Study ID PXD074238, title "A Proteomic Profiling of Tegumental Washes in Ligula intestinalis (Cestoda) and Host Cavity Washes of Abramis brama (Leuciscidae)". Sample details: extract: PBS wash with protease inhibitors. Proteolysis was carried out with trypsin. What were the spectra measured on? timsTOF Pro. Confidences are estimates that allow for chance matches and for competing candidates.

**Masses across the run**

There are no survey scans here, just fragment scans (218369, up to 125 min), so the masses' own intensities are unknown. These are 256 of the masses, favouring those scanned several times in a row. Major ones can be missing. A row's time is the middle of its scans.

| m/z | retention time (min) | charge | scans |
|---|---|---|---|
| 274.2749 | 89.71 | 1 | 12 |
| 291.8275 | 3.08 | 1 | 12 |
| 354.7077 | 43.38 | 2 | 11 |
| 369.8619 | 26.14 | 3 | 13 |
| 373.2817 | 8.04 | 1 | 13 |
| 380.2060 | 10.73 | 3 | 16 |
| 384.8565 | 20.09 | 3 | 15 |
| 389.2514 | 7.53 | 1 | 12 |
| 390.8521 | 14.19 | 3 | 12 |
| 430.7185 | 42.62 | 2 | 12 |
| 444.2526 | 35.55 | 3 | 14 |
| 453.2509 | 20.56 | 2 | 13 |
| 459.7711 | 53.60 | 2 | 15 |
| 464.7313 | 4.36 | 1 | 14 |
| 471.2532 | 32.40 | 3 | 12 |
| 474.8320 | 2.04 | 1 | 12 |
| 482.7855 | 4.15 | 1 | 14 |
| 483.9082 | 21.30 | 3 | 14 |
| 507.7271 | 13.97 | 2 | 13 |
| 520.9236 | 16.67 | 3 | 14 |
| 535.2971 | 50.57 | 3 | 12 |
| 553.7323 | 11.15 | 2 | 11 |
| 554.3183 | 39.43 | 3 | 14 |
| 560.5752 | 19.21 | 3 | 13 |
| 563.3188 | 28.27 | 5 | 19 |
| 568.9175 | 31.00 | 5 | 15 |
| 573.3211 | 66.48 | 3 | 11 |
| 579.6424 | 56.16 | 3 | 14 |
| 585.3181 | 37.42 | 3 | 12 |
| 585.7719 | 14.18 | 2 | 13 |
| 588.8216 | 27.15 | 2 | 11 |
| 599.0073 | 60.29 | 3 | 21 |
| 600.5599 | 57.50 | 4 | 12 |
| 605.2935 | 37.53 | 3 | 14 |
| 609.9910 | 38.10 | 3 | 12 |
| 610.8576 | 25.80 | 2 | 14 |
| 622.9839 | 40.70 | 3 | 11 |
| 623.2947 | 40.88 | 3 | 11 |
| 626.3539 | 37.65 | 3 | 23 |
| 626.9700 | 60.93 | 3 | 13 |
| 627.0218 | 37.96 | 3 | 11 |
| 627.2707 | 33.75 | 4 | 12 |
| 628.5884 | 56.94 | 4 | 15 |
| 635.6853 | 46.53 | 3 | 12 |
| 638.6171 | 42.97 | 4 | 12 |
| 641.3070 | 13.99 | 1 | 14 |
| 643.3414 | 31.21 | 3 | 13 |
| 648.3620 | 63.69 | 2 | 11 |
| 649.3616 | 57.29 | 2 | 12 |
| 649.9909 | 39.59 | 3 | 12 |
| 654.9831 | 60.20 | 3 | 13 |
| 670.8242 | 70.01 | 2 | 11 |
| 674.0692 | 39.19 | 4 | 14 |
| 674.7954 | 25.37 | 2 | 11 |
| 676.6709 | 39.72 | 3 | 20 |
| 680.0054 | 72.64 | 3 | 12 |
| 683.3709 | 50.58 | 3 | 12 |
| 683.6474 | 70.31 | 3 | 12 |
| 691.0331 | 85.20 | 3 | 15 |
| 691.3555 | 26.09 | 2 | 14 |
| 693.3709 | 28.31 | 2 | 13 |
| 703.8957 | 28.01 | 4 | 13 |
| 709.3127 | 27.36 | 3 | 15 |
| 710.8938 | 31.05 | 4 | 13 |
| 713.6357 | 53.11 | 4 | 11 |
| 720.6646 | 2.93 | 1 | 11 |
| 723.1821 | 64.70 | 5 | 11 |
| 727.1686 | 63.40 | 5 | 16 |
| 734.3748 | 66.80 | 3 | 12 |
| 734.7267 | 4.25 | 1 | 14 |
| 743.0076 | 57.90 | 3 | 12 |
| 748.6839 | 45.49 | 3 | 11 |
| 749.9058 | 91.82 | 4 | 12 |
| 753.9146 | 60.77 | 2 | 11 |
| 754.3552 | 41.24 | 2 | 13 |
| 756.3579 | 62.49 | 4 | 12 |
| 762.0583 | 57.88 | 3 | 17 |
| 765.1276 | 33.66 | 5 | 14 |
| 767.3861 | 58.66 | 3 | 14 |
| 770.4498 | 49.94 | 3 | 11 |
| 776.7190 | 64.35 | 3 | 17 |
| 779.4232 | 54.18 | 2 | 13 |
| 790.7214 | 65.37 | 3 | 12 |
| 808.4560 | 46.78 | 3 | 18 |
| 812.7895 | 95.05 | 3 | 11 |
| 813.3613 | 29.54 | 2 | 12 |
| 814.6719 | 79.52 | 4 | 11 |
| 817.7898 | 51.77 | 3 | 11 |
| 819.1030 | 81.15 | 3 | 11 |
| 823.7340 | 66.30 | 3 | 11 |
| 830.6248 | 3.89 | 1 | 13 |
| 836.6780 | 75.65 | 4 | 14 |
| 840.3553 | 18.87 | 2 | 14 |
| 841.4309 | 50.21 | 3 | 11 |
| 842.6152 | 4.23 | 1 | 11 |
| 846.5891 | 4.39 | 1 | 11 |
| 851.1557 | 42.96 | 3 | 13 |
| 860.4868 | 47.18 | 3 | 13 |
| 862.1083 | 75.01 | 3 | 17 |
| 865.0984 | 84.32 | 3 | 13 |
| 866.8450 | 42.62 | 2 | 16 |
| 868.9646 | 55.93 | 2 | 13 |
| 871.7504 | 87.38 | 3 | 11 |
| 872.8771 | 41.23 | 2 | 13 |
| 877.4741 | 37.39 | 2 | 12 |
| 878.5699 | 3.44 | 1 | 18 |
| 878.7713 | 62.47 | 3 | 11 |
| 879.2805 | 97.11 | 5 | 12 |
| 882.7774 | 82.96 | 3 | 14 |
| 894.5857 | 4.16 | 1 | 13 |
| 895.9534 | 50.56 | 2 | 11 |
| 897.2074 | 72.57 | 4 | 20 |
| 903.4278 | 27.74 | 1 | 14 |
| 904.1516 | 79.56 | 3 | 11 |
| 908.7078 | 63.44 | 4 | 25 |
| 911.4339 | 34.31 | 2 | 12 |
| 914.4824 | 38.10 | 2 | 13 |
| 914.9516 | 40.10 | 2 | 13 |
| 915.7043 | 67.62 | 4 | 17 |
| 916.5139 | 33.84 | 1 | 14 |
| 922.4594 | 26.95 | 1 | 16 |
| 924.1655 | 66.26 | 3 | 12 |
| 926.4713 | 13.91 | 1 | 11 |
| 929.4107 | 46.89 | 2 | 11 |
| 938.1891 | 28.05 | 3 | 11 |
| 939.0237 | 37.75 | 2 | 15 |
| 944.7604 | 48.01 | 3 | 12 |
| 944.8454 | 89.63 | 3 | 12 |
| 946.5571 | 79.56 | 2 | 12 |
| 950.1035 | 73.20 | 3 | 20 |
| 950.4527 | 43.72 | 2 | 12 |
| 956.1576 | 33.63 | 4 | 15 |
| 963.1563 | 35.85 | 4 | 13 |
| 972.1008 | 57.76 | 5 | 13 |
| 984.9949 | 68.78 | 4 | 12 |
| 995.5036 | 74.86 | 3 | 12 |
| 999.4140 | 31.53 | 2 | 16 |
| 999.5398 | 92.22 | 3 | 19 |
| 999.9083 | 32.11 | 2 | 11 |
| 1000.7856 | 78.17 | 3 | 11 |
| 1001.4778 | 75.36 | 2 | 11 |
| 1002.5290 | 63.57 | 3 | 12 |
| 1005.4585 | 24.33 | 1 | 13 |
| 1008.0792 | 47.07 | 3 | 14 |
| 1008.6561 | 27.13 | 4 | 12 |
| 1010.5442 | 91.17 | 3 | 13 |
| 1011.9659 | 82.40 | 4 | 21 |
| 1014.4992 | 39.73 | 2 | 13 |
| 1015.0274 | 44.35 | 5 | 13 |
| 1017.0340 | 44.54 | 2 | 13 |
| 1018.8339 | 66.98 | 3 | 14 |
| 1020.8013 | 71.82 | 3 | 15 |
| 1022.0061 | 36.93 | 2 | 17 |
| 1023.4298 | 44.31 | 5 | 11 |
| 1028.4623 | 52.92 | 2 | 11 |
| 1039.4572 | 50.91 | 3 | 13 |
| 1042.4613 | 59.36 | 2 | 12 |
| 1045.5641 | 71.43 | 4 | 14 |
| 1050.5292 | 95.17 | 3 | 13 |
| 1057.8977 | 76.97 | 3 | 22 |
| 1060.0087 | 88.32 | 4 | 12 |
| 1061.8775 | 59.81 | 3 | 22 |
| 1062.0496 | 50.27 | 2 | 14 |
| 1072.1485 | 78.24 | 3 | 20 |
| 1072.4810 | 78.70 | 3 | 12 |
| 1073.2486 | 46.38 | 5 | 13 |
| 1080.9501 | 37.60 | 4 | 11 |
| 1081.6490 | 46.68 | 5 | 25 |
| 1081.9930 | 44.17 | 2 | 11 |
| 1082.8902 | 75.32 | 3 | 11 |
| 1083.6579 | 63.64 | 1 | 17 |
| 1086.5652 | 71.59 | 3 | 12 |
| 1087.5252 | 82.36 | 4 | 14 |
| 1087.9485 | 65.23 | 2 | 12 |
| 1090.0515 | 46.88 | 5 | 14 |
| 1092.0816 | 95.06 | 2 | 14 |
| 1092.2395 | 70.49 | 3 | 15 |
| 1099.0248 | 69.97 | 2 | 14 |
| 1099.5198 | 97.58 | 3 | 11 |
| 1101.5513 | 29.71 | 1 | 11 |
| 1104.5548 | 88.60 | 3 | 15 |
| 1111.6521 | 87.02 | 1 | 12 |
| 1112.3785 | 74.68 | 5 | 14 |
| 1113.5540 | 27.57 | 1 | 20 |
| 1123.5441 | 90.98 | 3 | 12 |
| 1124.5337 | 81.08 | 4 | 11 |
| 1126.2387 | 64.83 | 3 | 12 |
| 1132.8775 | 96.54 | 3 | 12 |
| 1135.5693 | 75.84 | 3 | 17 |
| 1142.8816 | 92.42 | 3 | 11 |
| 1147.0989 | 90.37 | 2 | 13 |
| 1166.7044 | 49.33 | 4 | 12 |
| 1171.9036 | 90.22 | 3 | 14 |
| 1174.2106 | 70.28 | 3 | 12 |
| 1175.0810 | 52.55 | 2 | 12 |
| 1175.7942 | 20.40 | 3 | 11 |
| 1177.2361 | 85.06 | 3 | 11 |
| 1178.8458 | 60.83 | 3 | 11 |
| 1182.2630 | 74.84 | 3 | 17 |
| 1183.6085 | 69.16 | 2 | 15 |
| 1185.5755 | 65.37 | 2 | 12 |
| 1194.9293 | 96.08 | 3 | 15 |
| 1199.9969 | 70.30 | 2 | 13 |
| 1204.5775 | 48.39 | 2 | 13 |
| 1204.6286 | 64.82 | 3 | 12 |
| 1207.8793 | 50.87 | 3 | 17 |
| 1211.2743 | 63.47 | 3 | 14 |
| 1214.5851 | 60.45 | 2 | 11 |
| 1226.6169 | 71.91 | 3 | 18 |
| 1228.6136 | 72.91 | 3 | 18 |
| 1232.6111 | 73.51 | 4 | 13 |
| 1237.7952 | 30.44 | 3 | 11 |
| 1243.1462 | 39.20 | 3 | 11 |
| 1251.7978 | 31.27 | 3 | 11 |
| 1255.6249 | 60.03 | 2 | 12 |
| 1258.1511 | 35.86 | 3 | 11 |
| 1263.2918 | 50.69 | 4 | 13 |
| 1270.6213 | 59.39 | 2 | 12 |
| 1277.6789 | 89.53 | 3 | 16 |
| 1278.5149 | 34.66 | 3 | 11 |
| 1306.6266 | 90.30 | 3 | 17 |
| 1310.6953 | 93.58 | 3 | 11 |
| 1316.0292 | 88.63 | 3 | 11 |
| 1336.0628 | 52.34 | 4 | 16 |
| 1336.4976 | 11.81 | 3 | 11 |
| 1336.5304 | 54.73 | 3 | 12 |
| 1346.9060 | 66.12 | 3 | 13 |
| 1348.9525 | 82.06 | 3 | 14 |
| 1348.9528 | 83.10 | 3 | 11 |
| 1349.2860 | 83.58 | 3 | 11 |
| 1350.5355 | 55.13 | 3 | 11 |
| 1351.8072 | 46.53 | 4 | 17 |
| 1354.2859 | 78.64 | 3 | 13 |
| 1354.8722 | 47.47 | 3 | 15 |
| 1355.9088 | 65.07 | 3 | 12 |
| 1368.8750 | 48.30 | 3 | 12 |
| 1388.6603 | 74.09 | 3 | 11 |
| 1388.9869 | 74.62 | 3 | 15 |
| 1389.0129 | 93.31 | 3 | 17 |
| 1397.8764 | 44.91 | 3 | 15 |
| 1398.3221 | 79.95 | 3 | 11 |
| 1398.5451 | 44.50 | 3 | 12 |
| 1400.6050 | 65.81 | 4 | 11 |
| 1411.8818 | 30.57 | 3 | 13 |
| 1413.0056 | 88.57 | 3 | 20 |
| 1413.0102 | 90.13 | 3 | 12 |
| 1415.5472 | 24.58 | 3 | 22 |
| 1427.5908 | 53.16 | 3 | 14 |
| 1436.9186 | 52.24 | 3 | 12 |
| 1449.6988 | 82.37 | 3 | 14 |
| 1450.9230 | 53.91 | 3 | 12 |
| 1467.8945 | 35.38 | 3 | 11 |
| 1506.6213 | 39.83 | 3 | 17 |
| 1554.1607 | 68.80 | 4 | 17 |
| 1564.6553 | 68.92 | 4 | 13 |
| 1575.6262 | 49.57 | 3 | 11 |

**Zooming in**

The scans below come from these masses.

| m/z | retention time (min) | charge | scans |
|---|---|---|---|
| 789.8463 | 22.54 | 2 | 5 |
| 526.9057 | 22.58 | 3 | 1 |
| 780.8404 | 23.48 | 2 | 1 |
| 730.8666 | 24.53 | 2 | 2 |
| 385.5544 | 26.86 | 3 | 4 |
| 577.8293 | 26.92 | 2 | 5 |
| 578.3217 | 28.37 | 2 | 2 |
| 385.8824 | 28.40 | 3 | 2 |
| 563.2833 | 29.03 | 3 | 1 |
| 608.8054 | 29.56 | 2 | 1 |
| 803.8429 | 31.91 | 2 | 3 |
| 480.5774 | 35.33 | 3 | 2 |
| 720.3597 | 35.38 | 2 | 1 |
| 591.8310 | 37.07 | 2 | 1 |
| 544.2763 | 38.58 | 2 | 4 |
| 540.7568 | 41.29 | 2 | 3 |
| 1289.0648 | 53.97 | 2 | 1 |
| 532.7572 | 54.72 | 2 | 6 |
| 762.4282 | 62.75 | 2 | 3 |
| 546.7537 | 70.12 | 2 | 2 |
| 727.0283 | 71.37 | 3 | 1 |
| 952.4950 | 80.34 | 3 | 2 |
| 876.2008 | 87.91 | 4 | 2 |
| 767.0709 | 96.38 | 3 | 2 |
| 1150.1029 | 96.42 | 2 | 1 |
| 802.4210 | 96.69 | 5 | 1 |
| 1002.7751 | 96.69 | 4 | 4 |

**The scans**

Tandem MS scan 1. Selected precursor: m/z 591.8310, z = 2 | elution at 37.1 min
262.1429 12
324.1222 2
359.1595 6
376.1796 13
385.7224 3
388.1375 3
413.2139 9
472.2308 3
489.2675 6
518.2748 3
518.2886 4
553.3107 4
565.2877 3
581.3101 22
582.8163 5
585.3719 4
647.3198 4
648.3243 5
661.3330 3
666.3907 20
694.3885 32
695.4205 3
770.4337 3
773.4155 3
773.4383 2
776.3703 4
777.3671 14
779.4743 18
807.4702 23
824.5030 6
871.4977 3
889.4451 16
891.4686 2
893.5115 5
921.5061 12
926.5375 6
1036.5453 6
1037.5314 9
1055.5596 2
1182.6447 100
Marked peaks:
262.14	y2+ +DK
376.18	y3+ +N
489.27	y4+ +I
770.43	y7+ +PAL
385.72	y7++
926.54	y8+ +R
413.21	b3+ +(fo)-LDR
581.31	b5+ +PA
694.39	b6+ +L
807.47	b7+ +I
921.51	b8+ +N
1036.55	b9+ +D
359.16	y3-NH3+
472.23	y4-NH3+
553.31	a5+
666.39	a6+
779.47	a7+
582.82	p-H2O++
1182.64	p+
Potential peptides: {"(fo)-LDRPALINDK": "85%"}

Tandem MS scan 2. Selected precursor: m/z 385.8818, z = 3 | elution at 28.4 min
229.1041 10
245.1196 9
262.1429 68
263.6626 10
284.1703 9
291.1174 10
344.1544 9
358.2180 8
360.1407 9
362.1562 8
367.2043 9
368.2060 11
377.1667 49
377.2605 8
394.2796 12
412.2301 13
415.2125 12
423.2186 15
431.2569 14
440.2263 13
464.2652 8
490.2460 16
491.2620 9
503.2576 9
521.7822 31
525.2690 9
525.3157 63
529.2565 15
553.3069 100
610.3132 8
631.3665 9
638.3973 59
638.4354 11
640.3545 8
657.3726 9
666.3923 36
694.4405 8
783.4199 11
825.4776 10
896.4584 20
Marked peaks:
262.14	y2+ +DK
377.17	y3+ +N(deam)
490.25	y4+ +I
464.27	y8++
521.78	y9++ +D
553.31	b5+
666.39	b6+ +L
360.14	y3-NH3+
367.20	b3-H2O+
525.32	a5+
638.40	a6+
440.23	int DRPA
Potential peptides: {"LDRPALIN(deam)DK": "98%"}

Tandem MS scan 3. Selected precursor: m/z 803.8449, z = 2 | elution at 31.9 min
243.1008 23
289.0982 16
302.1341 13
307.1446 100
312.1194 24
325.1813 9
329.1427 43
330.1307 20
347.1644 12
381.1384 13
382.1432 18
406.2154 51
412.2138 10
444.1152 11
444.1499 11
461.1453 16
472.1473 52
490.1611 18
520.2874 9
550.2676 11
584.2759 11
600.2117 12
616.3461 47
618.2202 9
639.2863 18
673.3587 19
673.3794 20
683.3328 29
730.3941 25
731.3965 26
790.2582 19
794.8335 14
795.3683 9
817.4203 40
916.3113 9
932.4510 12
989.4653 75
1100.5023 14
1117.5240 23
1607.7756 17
Marked peaks:
307.14	y2+ +C(cam)K
406.22	y3+ +V
616.35	y5+ +PL
673.38	y6+ +G
730.39	y7+ +G
817.42	y8+ +S
932.45	y9+ +D
989.47	y10+ +G
1117.52	y11+ +Q
639.29	y12++ +C(cam)
243.10	b2+ +(fo)-VD
330.13	b3+ +S
490.16	b4+ +C(cam)
618.22	b5+ +Q
790.26	b7+ +GD
1100.50	y11-NH3+
550.27	y11-H2O++
312.12	b3-H2O+
472.15	b4-H2O+
600.21	b5-H2O+
916.31	b9-H2O+
302.13	a3+
794.83	p-H2O++
289.10	int C(cam)Q
461.15	int C(cam)QGD
Potential peptides: {"(fo)-VDSC(cam)QGDSGGPLVC(cam)K": "90%"}

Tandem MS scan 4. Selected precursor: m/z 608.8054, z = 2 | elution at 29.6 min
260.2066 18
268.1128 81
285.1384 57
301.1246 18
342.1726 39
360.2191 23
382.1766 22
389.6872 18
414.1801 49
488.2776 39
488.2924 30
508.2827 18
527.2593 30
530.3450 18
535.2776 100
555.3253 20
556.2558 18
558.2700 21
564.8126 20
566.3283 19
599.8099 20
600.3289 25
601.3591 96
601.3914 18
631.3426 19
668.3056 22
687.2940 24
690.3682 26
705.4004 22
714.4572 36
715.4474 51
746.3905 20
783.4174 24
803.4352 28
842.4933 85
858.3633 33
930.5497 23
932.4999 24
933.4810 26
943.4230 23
Marked peaks:
690.37	y6+
803.44	y7+ +I
932.50	y8+ +E
535.28	y9++ +H
285.14	b2+ +FH
414.18	b3+ +E
527.26	b4+ +I
687.29	b5+ +C(cam)
858.36	b7+ +GN
599.81	p-H2O++
Potential peptides: {"FHEIC(cam)GNLVK": "99%"}

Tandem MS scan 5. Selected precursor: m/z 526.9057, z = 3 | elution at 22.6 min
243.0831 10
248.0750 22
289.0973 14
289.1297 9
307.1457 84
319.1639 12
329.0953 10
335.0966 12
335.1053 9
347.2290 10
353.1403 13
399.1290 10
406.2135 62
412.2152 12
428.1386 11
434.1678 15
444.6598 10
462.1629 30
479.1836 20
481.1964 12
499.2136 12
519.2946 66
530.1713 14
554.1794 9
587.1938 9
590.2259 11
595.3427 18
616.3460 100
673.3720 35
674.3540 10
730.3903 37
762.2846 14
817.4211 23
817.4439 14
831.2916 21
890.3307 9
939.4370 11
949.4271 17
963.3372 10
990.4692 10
Relative to scan 3, the neutral mass is about 27.98 Da lighter. The peaks in common include that scan's y2+, y3+, y5+, y6+, y7+ and y8+. Shifted by that mass: scan 3's b5+ to 590.23, b7+ to 762.28.
Marked peaks:
307.15	y2+ +C(cam)K
406.21	y3+ +V
519.29	y4+ +L
616.35	y5+ +P
673.37	y6+ +G
730.39	y7+ +G
817.42	y8+ +S
462.16	b4+
590.23	b5+ +Q
762.28	b7+ +GD
963.34	b10+ +SGG
289.13	y2-H2O+
831.29	b8-H2O+
434.17	a4+
289.10	int C(cam)Q
Potential peptides: {"VDSC(cam)QGDSGGPLVC(cam)K": "99%"}

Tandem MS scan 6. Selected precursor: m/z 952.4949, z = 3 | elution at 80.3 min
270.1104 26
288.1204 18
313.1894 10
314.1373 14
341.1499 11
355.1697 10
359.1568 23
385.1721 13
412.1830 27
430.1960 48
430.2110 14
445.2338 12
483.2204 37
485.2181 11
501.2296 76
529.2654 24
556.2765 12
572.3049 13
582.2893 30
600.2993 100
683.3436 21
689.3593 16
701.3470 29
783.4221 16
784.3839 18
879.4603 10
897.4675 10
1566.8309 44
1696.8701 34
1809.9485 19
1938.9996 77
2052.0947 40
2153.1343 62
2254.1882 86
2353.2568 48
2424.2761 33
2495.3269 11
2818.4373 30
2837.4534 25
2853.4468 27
Marked peaks: no ion series assigned
Potential peptides: unidentified

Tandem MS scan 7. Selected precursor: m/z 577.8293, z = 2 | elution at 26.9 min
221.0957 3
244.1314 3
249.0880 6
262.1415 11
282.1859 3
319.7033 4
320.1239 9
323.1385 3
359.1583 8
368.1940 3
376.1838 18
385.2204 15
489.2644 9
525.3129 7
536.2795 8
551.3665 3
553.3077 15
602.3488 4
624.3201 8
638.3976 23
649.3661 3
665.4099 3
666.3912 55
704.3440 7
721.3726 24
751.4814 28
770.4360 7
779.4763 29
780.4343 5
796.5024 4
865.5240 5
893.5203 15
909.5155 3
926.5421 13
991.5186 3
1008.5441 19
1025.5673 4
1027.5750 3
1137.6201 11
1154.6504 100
Against scan 2, this peptide measures about 0.98 Da lighter. The peaks in common include scan 2's b5+, b6+ and y2+. Shifted by that mass: scan 2's y3+ to 376.18, y4+ to 489.26.
Marked peaks:
262.14	y2+ +DK
376.18	y3+ +N
489.26	y4+ +I
602.35	y5+ +L
770.44	y7+ +PA
926.54	y8+ +R
385.22	b3+ +LDR
553.31	b5+ +PA
666.39	b6+ +L
779.48	b7+ +I
893.52	b8+ +N
1008.54	b9+ +D
244.13	y2-H2O+
359.16	y3-NH3+
909.52	y8-NH3+
368.19	b3-NH3+
536.28	b5-NH3+
649.37	b6-NH3+
991.52	b9-NH3+
525.31	a5+
638.40	a6+
751.48	a7+
865.52	a8+
1154.65	p+
Potential peptides: {"LDRPALINDK": "99%"}

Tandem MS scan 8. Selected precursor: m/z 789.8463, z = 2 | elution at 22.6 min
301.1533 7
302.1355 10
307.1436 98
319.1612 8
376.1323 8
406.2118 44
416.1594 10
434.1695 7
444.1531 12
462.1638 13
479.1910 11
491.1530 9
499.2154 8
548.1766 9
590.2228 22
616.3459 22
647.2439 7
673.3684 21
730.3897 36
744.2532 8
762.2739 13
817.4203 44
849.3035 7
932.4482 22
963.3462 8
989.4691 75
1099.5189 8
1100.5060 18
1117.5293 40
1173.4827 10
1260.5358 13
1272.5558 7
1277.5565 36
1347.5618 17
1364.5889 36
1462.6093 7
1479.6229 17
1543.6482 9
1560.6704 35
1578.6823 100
The same neutral mass as scan 5, at another charge and at about the same time. The peaks in common include scan 5's b7+, b10+, y2+, y3+, y5+, y6+, y7+ and y8+.
Marked peaks:
307.14	y2+ +C(cam)K
406.21	y3+ +V
616.35	y5+ +PL
673.37	y6+ +G
730.39	y7+ +G
817.42	y8+ +S
932.45	y9+ +D
989.47	y10+ +G
1117.53	y11+ +Q
1277.56	y12+ +C(cam)
1364.59	y13+ +S
1479.62	y14+ +D
302.14	b3+ +VDS
462.16	b4+ +C(cam)
590.22	b5+ +Q
647.24	b6+ +G
762.27	b7+ +D
849.30	b8+ +S
963.35	b10+ +GG
1173.48	b12+ +PL
1272.56	b13+ +V
1099.52	y11-H2O+
1100.51	y11-NH3+
1260.54	y12-NH3+
1347.56	y13-NH3+
444.15	b4-H2O+
744.25	b7-H2O+
434.17	a4+
1578.68	p+
491.15	int DSC(cam)Q
Potential peptides: {"VDSC(cam)QGDSGGPLVC(cam)K": "99%"}

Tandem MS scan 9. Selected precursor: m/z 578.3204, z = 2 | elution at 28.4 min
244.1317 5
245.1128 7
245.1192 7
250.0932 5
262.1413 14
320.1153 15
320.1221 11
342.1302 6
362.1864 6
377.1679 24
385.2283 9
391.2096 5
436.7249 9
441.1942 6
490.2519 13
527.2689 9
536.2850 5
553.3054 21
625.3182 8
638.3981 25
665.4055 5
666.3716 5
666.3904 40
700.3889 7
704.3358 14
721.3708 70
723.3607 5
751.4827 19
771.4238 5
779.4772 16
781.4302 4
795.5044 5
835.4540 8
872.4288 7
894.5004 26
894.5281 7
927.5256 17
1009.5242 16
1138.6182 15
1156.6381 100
The same neutral mass as scan 2, at another charge and at about the same time. Shared peaks include scan 2's b5+, b6+, y2+, y3+ and y4+.
Marked peaks:
262.14	y2+ +DK
377.17	y3+ +N(deam)
490.25	y4+ +I
771.42	y7+ +PAL
927.53	y8+ +R
553.31	b5+
666.39	b6+ +L
779.48	b7+ +I
894.50	b8+ +N(deam)
1009.52	b9+ +D
244.13	y2-H2O+
245.11	y2-NH3+
536.29	b5-NH3+
638.40	a6+
751.48	a7+
625.32	int PALIN(deam)D
Potential peptides: {"LDRPALIN(deam)DK": "99%"}

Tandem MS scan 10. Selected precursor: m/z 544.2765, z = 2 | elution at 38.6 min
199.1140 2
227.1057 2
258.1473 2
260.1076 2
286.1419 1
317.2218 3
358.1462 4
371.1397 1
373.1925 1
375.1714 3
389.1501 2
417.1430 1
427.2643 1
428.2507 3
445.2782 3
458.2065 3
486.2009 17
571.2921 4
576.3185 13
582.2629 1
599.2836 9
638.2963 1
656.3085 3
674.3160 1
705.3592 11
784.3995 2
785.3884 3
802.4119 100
Marked peaks:
317.22	y3+ +IGK
445.28	y4+ +Q
576.32	y5+ +M
705.36	y6+ +E
802.41	y7+ +P
286.14	b3+ +DGI
427.26	y4-H2O+
428.25	y4-NH3+
784.40	y7-H2O+
785.39	y7-NH3+
258.15	a3+
260.11	int MQ
358.15	int PEM
371.14	int EMQ-H2O
373.19	int MQI
389.15	int EMQ
486.20	int PEMQ
599.28	int PEMQI
656.31	int PEMQIG
Potential peptides: {"DGIPEMQIGK": "99%"}

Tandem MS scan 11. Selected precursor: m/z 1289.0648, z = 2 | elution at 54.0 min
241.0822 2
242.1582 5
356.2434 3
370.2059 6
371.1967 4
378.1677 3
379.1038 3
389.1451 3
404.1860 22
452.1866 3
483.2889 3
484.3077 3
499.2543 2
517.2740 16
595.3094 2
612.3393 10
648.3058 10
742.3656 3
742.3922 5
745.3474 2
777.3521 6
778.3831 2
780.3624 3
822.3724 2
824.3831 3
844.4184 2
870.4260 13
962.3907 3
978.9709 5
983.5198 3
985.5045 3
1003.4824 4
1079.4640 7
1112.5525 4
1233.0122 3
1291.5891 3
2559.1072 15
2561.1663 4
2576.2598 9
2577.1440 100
Marked peaks:
404.19	y3+ +NDR
517.27	y4+ +L
648.31	y5+ +M
777.35	y6+ +E
1079.46	y9+ +GNM
370.21	b3+ +IQQ
483.29	b4+ +L
612.34	b5+ +E
870.43	b7+ +EE
983.52	b8+ +L
1112.55	b9+ +E
499.25	y4-H2O+
595.31	b5-NH3+
2577.14	p+
Potential peptides: {"IQQLEEELEEEQGNMEMLNDR": "99%"}

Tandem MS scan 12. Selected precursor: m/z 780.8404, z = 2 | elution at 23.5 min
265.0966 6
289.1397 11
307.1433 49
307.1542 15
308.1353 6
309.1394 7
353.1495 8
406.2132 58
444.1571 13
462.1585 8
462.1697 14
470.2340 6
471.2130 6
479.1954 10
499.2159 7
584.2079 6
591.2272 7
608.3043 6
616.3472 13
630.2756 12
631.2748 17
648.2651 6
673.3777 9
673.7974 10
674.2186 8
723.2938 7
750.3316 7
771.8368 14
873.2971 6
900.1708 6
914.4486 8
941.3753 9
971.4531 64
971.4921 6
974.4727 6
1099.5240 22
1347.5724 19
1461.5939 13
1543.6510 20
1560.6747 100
Against scan 8, the neutral mass is about 18.01 Da lighter. Recurring here: scan 8's b4+, y2+, y3+, y5+ and y6+. Shifted by that mass: scan 8's y9+ to 914.45, y10+ to 971.45, y11+ to 1099.52, y14+ to 1461.59.
Marked peaks:
307.14	y2+ +C(cam)K
406.21	y3+ +V
616.35	y5+ +PL
673.38	y6+ +G
914.45	y9+ +D(-h2o)SG
971.45	y10+ +G
1099.52	y11+ +Q
630.28	y12++ +C(cam)
673.80	y13++ +S
1461.59	y14+ +D
462.17	b4+
444.16	b4-H2O+
771.84	p-H2O++
1560.67	p+
Potential peptides: {"VDSC(cam)QGD(-h2o)SGGPLVC(cam)K": "60%", "VDSC(cam)QGDS(-h2o)GGPLVC(cam)K": "30%"}

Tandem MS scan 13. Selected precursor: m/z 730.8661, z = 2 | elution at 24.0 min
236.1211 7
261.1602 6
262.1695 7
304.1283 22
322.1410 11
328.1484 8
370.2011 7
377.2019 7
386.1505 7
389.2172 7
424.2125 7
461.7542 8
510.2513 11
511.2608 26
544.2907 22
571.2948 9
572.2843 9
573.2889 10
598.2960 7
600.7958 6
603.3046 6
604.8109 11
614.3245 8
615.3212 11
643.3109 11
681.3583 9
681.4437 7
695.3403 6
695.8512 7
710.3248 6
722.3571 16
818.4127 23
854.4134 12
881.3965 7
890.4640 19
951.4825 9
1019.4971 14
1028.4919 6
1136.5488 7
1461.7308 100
Marked peaks:
261.16	y2+ +NK
424.21	y3+ +Y
511.26	y4+ +S
681.36	y6+ +GL
818.41	y7+ +H
695.34	y12++
322.14	b3+ +AYS
572.28	b5+ +LH
643.31	b6+ +A
600.80	b11++
604.81	y11-H2O++
304.13	b3-H2O+
1019.50	b10-H2O+
510.25	b10-H2O++
544.29	a5+
722.36	p-NH3++
Potential peptides: {"AYSLHAHGLSYNK": "99%"}

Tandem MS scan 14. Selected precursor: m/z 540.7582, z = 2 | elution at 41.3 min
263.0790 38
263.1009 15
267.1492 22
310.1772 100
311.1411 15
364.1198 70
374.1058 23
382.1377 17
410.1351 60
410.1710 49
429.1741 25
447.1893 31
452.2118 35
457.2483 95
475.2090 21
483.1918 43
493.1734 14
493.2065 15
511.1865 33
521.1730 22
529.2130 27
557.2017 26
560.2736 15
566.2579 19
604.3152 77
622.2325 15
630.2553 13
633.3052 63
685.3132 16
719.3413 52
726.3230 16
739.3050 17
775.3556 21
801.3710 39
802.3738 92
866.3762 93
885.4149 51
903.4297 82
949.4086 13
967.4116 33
Marked peaks:
310.18	y2+ +YK
457.25	y3+ +F
604.32	y4+ +F
719.34	y5+ +D
866.38	y6+ +M(ox)
802.37	y6-CH4SO+
903.43	y7-CH4SO+
949.41	y7-H2O+
475.21	y7-H2O++
560.27	b5-CH4SO+
364.12	int TM(ox)D
410.17	int DFF
511.19	int TM(ox)DF
Potential peptides: {"LTM(ox)DFFYK": "99%"}

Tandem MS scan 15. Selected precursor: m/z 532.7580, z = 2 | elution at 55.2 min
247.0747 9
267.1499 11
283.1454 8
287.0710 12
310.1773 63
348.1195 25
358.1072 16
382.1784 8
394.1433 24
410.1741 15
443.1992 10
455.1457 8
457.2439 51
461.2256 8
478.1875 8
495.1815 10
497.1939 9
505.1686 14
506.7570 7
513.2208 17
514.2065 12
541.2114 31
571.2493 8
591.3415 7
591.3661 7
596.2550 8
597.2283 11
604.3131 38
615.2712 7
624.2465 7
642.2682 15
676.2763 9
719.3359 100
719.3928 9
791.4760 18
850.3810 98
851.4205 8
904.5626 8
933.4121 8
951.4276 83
Relative to scan 14, the neutral mass is about 16.00 Da lighter. The peaks in common include scan 14's y2+, y3+, y4+ and y5+. Shifted by that mass: that scan's y6+ to 850.38.
Marked peaks:
310.18	y2+ +YK
457.24	y3+ +F
604.31	y4+ +F
719.34	y5+ +D
850.38	y6+ +M
951.43	y7+ +T
933.41	y7-H2O+
443.20	b4-H2O+
247.07	int MD
348.12	int TMD
394.14	int MDF
410.17	int DFF
541.21	int MDFF
Potential peptides: {"LTMDFFYK": "99%"}

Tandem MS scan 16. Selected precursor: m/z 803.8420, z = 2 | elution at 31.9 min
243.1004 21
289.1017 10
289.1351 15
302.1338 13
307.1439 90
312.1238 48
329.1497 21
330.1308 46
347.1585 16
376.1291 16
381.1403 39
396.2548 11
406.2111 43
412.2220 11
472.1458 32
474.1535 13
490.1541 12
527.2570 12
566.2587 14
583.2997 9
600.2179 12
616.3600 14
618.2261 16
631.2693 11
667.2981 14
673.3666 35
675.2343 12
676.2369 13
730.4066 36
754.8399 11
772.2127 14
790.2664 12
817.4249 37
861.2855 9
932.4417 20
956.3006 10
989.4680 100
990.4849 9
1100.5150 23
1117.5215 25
The same precursor as scan 3 and at about the same time. The peaks in common include scan 3's y2+, y3+, y5+, y6+, y8+, y9+, y10+ and y11+.
Marked peaks:
307.14	y2+ +C(cam)K
406.21	y3+ +V
616.36	y5+ +PL
673.37	y6+ +G
817.42	y8+ +SG
932.44	y9+ +D
989.47	y10+ +G
1117.52	y11+ +Q
243.10	b2+ +(fo)-VD
330.13	b3+ +S
490.15	b4+ +C(cam)
618.23	b5+ +Q
675.23	b6+ +G
790.27	b7+ +D
289.14	y2-H2O+
1100.52	y11-NH3+
312.12	b3-H2O+
472.15	b4-H2O+
600.22	b5-H2O+
302.13	a3+
376.13	int SC(cam)Q
Potential peptides: {"(fo)-VDSC(cam)QGDSGGPLVC(cam)K": "90%"}

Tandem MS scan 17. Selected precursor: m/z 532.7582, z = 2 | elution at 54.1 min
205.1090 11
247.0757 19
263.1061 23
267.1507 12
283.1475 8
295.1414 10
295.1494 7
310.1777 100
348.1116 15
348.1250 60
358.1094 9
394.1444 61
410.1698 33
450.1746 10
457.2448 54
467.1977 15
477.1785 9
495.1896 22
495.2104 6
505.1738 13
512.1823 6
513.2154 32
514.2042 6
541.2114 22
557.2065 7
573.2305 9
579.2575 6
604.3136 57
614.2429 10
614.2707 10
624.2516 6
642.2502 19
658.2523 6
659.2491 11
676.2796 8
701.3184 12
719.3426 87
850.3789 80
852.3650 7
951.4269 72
The same precursor as scan 15. The peaks in common include that scan's y2+, y3+, y4+, y5+, y6+ and y7+.
Marked peaks:
310.18	y2+ +YK
457.24	y3+ +F
604.31	y4+ +F
719.34	y5+ +D
850.38	y6+ +M
951.43	y7+ +T
247.08	int MD
348.13	int TMD
394.14	int MDF
410.17	int DFF
495.19	int TMDF
541.21	int MDFF
573.23	int DFFY
Potential peptides: {"LTMDFFYK": "99%"}

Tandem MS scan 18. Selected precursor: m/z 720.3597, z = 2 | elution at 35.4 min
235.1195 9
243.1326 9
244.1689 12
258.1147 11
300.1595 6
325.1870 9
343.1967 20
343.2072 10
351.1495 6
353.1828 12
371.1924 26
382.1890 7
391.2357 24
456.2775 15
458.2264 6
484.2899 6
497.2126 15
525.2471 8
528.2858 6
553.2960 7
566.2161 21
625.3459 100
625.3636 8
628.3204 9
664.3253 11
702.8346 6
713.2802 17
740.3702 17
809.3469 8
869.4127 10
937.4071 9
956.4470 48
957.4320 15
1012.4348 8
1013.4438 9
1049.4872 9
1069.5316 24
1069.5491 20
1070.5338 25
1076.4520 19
Marked peaks: no ion series assigned
Potential peptides: no peptide assigned

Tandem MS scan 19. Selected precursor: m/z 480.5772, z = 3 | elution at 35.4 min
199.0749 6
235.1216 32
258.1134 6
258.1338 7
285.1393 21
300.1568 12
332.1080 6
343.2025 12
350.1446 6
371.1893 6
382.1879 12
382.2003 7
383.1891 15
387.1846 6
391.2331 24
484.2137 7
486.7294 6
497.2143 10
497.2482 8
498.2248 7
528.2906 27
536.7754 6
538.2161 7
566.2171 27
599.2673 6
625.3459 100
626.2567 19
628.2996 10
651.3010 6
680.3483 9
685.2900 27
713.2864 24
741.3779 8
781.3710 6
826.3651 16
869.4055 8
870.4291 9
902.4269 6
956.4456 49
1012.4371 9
Marked peaks: no ion series assigned
Potential peptides: no peptide assigned

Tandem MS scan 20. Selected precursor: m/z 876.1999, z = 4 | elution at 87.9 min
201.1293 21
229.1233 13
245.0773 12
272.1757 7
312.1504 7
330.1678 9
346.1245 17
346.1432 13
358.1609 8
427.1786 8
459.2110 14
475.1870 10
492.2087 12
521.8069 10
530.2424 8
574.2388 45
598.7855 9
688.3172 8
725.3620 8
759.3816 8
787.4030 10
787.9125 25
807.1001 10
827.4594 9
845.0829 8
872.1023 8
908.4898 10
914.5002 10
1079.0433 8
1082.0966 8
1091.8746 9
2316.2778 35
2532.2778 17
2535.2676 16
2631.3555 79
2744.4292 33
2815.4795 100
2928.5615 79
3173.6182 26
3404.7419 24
Marked peaks: no ion series assigned
Potential peptides: no confident match

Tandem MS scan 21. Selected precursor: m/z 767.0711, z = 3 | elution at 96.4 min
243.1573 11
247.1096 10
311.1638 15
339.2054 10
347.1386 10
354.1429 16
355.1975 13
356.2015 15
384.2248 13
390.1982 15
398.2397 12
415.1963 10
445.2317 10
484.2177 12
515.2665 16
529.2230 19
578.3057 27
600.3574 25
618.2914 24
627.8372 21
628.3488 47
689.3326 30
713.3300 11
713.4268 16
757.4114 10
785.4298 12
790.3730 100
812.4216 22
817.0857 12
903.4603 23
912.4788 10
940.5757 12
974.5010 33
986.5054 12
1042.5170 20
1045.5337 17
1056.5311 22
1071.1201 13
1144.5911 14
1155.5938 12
Marked peaks:
618.29	y5+
689.33	y6+ +A
790.37	y7+ +T
903.46	y8+ +I
974.50	y9+ +A
1045.53	y10+ +A
1144.59	y11+ +V
515.27	b6+
628.35	b7+ +L
1056.53	b11+
1155.59	b12+ +V
355.20	y3-H2O+
912.48	y18-H2O++
600.36	a7+
Potential peptides: {"VLMGGGLLEDAVVAAITAMNEPK": "90%"}

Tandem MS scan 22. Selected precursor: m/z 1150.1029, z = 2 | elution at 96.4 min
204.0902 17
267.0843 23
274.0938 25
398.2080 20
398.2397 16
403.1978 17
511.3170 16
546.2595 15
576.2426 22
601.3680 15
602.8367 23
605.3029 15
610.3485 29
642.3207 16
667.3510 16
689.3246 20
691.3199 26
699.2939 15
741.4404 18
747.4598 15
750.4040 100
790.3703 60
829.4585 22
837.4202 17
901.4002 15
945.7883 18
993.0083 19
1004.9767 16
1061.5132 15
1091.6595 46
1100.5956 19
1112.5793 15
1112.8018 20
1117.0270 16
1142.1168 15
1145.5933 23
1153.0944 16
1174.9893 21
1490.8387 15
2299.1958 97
Marked peaks:
689.32	y6+
790.37	y7+ +T
741.44	b8+
610.35	b7-H2O+
2299.20	p+
Potential peptides: {"VLMGGGLLEDAVVAAITAMNEPK": "60%"}

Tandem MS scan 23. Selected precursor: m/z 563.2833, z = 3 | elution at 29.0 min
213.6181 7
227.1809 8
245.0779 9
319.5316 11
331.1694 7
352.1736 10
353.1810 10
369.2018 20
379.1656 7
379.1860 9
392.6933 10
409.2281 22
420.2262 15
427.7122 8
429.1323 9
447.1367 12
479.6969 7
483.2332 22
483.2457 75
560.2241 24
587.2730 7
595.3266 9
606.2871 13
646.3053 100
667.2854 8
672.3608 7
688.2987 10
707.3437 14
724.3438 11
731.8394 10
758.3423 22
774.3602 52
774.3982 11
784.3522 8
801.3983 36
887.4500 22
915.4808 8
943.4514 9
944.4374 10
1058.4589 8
Marked peaks:
369.20	y3+ +HGR
213.62	y4++ +G
483.25	y5+ +G
646.31	y6+ +Y
774.36	y7+ +Q
887.45	y8+ +I
667.29	y12++
672.36	b6+
801.40	b7+ +E
352.17	y3-NH3+
379.17	y7-NH3++
392.69	b7-NH3++
245.08	int DE
447.14	int DSDE
Potential peptides: {"IKLDSDEIQYGGHGR": "99%"}

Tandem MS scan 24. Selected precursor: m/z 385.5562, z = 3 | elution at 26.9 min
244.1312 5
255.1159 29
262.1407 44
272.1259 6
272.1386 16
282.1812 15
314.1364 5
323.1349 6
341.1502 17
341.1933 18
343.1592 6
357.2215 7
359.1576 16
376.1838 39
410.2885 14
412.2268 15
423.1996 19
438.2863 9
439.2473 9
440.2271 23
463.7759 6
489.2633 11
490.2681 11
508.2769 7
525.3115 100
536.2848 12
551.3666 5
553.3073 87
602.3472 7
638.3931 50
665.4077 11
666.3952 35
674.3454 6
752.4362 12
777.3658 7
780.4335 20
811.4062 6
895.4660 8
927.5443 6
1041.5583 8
Same neutral mass as scan 7, in a different charge state and at about the same time. Shared peaks include that scan's b5+, b6+, y2+, y3+, y4+ and y5+.
Marked peaks:
262.14	y2+ +DK
376.18	y3+ +N
489.26	y4+ +I
602.35	y5+ +L
463.78	y8++ +RPA
1041.56	y9+ +D
553.31	b5+
666.40	b6+ +L
244.13	y2-H2O+
359.16	y3-NH3+
752.44	y7-H2O+
536.28	b5-NH3+
357.22	a3+
525.31	a5+
282.18	int PAL
343.16	int IND
440.23	int DRPA
Potential peptides: {"LDRPALINDK": "99%"}

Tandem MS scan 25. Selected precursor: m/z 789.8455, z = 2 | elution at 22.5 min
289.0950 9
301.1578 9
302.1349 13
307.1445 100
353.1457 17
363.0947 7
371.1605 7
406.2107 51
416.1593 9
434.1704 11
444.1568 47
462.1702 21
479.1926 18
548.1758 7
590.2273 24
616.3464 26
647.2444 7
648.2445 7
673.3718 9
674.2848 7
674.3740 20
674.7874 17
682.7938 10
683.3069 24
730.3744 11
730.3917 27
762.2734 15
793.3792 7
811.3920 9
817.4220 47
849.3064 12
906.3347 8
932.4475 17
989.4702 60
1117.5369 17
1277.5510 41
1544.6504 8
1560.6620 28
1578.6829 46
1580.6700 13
Same precursor as scan 8 and at about the same time. Shared peaks include scan 8's y5+, y6+, y7+, y8+, y9+, y10+, y11+ and y12+.
Marked peaks:
307.14	y2+ +C(cam)K
406.21	y3+ +V
616.35	y5+ +PL
673.37	y6+ +G
730.39	y7+ +G
817.42	y8+ +S
932.45	y9+ +D
989.47	y10+ +G
1117.54	y11+ +Q
1277.55	y12+ +C(cam)
682.79	y13++ +S
302.13	b3+ +VDS
462.17	b4+ +C(cam)
590.23	b5+ +Q
647.24	b6+ +G
762.27	b7+ +D
849.31	b8+ +S
906.33	b9+ +G
674.28	y13-NH3++
444.16	b4-H2O+
434.17	a4+
1578.68	p+
289.10	int C(cam)Q
363.09	int DSC(cam)
Potential peptides: {"VDSC(cam)QGDSGGPLVC(cam)K": "99%"}

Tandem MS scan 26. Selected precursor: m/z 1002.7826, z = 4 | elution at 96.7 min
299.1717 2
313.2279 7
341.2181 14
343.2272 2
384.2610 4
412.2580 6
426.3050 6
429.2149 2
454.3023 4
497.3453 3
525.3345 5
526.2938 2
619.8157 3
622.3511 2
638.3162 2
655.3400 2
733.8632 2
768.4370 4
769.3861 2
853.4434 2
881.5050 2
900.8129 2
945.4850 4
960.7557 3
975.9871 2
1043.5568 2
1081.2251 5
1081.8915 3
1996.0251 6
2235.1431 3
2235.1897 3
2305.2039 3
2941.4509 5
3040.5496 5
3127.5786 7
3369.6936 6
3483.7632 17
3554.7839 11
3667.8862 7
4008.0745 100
Marked peaks:
945.49	y9+
619.82	y12++ +HGV
733.86	y14++ +ID
769.39	y15++ +A
975.99	y19++
2305.20	y23+
2941.45	y29+
3040.55	y30+ +V
3127.58	y31+ +S
3369.69	y33+ +EL
3483.76	y34+ +N
3554.78	y35+ +A
3667.89	y36+ +L
341.22	b4+
454.30	b5+ +L
525.33	b6+ +A
768.44	b8+ +NE
881.51	b9+ +L
622.35	b7-NH3+
426.31	a5+
497.35	a6+
4008.07	p+
299.17	int LAN
412.26	int ILAN
Potential peptides: {"IGGILANELSVDEAALHAAVIAINDAIDHGVPEGTLAAMR": "90%"}

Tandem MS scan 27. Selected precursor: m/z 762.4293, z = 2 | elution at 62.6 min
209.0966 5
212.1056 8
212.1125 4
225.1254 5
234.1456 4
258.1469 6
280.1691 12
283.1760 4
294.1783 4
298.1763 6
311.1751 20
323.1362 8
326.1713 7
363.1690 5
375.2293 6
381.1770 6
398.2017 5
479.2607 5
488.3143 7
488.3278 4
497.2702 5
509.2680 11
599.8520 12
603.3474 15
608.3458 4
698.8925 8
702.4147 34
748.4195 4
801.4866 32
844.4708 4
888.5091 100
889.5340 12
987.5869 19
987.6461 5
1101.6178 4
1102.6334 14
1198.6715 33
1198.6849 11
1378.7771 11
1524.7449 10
Marked peaks:
375.23	y3+ +TVR
488.31	y4+ +L
603.35	y5+ +D
702.41	y6+ +V
801.49	y7+ +V
888.51	y8+ +S
987.59	y9+ +V
1101.62	y10+ +N
1198.68	y11+ +P
599.85	y11++
698.89	y13++ +PT
225.13	b2+ +(fo)-VP
326.17	b3+ +T
1378.78	y13-H2O+
298.18	a3+
398.20	int PNVS
497.27	int PNVSV
Potential peptides: {"(fo)-VPTPNVSVVDLTVR": "85%"}

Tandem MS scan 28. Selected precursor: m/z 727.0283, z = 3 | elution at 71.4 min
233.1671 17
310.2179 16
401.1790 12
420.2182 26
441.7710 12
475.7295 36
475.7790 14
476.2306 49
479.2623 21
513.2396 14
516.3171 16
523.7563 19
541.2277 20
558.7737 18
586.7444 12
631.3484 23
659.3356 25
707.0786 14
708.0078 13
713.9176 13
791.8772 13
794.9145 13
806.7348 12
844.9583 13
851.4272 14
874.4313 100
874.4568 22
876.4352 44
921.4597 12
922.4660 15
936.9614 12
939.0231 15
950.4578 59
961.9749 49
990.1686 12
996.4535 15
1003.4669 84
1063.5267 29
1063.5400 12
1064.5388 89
Marked peaks:
516.32	y4+
631.35	y5+ +D
874.43	y8+ +GGE
1003.47	y9+ +E
558.77	y10++ +I
659.34	b5+
950.46	b7+ +YQ
475.73	b7++
1063.54	b8+ +L
523.76	b8-NH3++
922.47	a7+
Potential peptides: {"NFHIFYQLIEGGEDDLLR": "90%"}

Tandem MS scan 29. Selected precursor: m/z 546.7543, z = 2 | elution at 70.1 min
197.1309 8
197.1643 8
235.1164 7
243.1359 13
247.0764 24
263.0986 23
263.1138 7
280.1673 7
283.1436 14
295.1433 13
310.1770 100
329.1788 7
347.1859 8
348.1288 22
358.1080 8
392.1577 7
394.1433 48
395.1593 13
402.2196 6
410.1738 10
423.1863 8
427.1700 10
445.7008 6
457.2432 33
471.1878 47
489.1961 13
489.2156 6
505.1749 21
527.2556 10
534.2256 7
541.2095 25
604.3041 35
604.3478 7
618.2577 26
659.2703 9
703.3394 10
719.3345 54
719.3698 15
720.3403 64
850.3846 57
Compared with scan 17, the neutral mass is about 27.99 Da heavier. Recurring here: scan 17's y2+, y3+, y4+, y5+ and y6+.
Marked peaks:
310.18	y2+ +YK
457.24	y3+ +F
604.30	y4+ +F
719.33	y5+ +D
850.38	y6+ +M
243.14	b2+ +(fo)-LT
489.20	b4+ +MD
471.19	b4-H2O+
618.26	b5-H2O+
247.08	int MD
295.14	int FF
394.14	int MDF
541.21	int MDFF
Potential peptides: {"(fo)-LTMDFFYK": "85%"}

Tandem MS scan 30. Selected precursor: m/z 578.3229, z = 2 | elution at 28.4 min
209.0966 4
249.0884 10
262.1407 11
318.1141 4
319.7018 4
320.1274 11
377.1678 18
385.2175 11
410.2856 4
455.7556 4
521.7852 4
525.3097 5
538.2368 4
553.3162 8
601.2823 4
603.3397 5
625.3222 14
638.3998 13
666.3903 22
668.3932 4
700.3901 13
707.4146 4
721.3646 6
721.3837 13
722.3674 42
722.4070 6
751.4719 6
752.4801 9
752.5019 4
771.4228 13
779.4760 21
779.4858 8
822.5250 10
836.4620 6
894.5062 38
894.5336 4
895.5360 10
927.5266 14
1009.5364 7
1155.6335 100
The same precursor as scan 9 and at about the same time. The peaks in common include scan 9's b6+, b7+, b8+, b9+, y2+, y3+, y7+ and y8+.
Marked peaks:
262.14	y2+ +DK
377.17	y3+ +N(deam)
603.34	y5+ +LI
771.42	y7+ +PA
927.53	y8+ +R
521.79	y9++ +D
385.22	b3+ +LDR
553.32	b5+ +PA
666.39	b6+ +L
779.48	b7+ +I
894.51	b8+ +N(deam)
1009.54	b9+ +D
455.76	y8-NH3++
638.40	a6+
1155.63	p+
625.32	int PALIN(deam)D
Potential peptides: {"LDRPALIN(deam)DK": "99%"}

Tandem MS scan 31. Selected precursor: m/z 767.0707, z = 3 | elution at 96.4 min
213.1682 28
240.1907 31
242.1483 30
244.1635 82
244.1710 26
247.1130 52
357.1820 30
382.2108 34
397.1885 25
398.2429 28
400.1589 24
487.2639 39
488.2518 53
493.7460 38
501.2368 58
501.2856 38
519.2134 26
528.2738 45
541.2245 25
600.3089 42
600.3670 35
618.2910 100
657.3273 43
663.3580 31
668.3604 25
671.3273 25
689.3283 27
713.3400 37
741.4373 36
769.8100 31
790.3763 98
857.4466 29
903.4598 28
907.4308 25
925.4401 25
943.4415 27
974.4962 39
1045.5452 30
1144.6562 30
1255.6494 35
Same precursor as scan 21 and at about the same time. Recurring here: that scan's y5+, y6+, y7+, y8+ and y9+.
Marked peaks:
244.16	y2+ +PK
618.29	y5+ +MNE
689.33	y6+ +A
790.38	y7+ +T
903.46	y8+ +I
974.50	y9+ +A
741.44	b8+
242.15	int VAA
Potential peptides: {"VLMGGGLLEDAVVAAITAMNEPK": "90%"}

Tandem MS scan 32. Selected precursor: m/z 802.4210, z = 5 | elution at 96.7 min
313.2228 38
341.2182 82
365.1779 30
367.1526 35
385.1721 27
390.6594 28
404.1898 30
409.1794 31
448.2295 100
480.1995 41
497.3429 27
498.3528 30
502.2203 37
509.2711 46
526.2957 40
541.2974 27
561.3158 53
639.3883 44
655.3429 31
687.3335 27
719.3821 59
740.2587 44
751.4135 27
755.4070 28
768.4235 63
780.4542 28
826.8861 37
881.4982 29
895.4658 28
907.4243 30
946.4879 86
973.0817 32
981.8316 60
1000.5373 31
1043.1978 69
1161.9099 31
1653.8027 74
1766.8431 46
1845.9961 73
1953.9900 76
The same neutral mass as scan 26, at another charge and at about the same time. Recurring here: that scan's b4+, b8+ and b9+.
Marked peaks:
448.23	y4+
561.32	y5+ +L
719.38	y7+ +GT
1766.84	y17+
1043.20	y31+++
1161.91	y34+++ +NEL
341.22	b4+
639.39	b7+ +LAN
768.42	b8+ +E
881.50	b9+ +L
1846.00	b19+
313.22	a4+
385.17	int PEGT
409.18	int DHGV
Potential peptides: {"IGGILANELSVDEAALHAAVIAINDAIDHGVPEGTLAAMR": "90%"}

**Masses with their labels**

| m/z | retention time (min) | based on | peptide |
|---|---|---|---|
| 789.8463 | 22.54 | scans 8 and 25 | VDSC(cam)QGDSGGPLVC(cam)K |
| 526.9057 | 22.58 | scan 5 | VDSC(cam)QGDSGGPLVC(cam)K |
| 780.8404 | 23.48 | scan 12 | VDSC(cam)QGD(-h2o)SGGPLVC(cam)K (site uncertain) |
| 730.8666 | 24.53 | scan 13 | AYSLHAHGLSYNK |
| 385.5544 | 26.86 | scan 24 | LDRPALINDK |
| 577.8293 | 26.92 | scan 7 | LDRPALINDK |
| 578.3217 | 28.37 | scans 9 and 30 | LDRPALIN(deam)DK |
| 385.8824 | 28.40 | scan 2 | LDRPALIN(deam)DK |
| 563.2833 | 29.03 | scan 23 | IKLDSDEIQYGGHGR |
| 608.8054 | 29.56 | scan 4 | FHEIC(cam)GNLVK |
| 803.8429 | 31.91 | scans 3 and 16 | (fo)-VDSC(cam)QGDSGGPLVC(cam)K |
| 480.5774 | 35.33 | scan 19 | unknown |
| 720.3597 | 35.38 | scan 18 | unknown |
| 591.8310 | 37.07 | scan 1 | (fo)-LDRPALINDK |
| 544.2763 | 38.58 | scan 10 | DGIPEMQIGK |
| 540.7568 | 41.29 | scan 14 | LTM(ox)DFFYK |
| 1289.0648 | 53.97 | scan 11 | IQQLEEELEEEQGNMEMLNDR |
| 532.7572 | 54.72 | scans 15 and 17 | LTMDFFYK |
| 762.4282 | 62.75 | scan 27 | (fo)-VPTPNVSVVDLTVR |
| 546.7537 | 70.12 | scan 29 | (fo)-LTMDFFYK |
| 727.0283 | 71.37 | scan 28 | NFHIFYQLIEGGEDDLLR |
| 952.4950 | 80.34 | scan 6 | unknown |
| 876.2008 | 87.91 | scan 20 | unknown |
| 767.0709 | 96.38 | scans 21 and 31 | VLMGGGLLEDAVVAAITAMNEPK |
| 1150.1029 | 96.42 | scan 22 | VLMGGGLLEDAVVAAITAMNEPK (uncertain) |
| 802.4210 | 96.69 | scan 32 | IGGILANELSVDEAALHAAVIAINDAIDHGVPEGTLAAMR |
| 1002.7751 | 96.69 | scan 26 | IGGILANELSVDEAALHAAVIAINDAIDHGVPEGTLAAMR |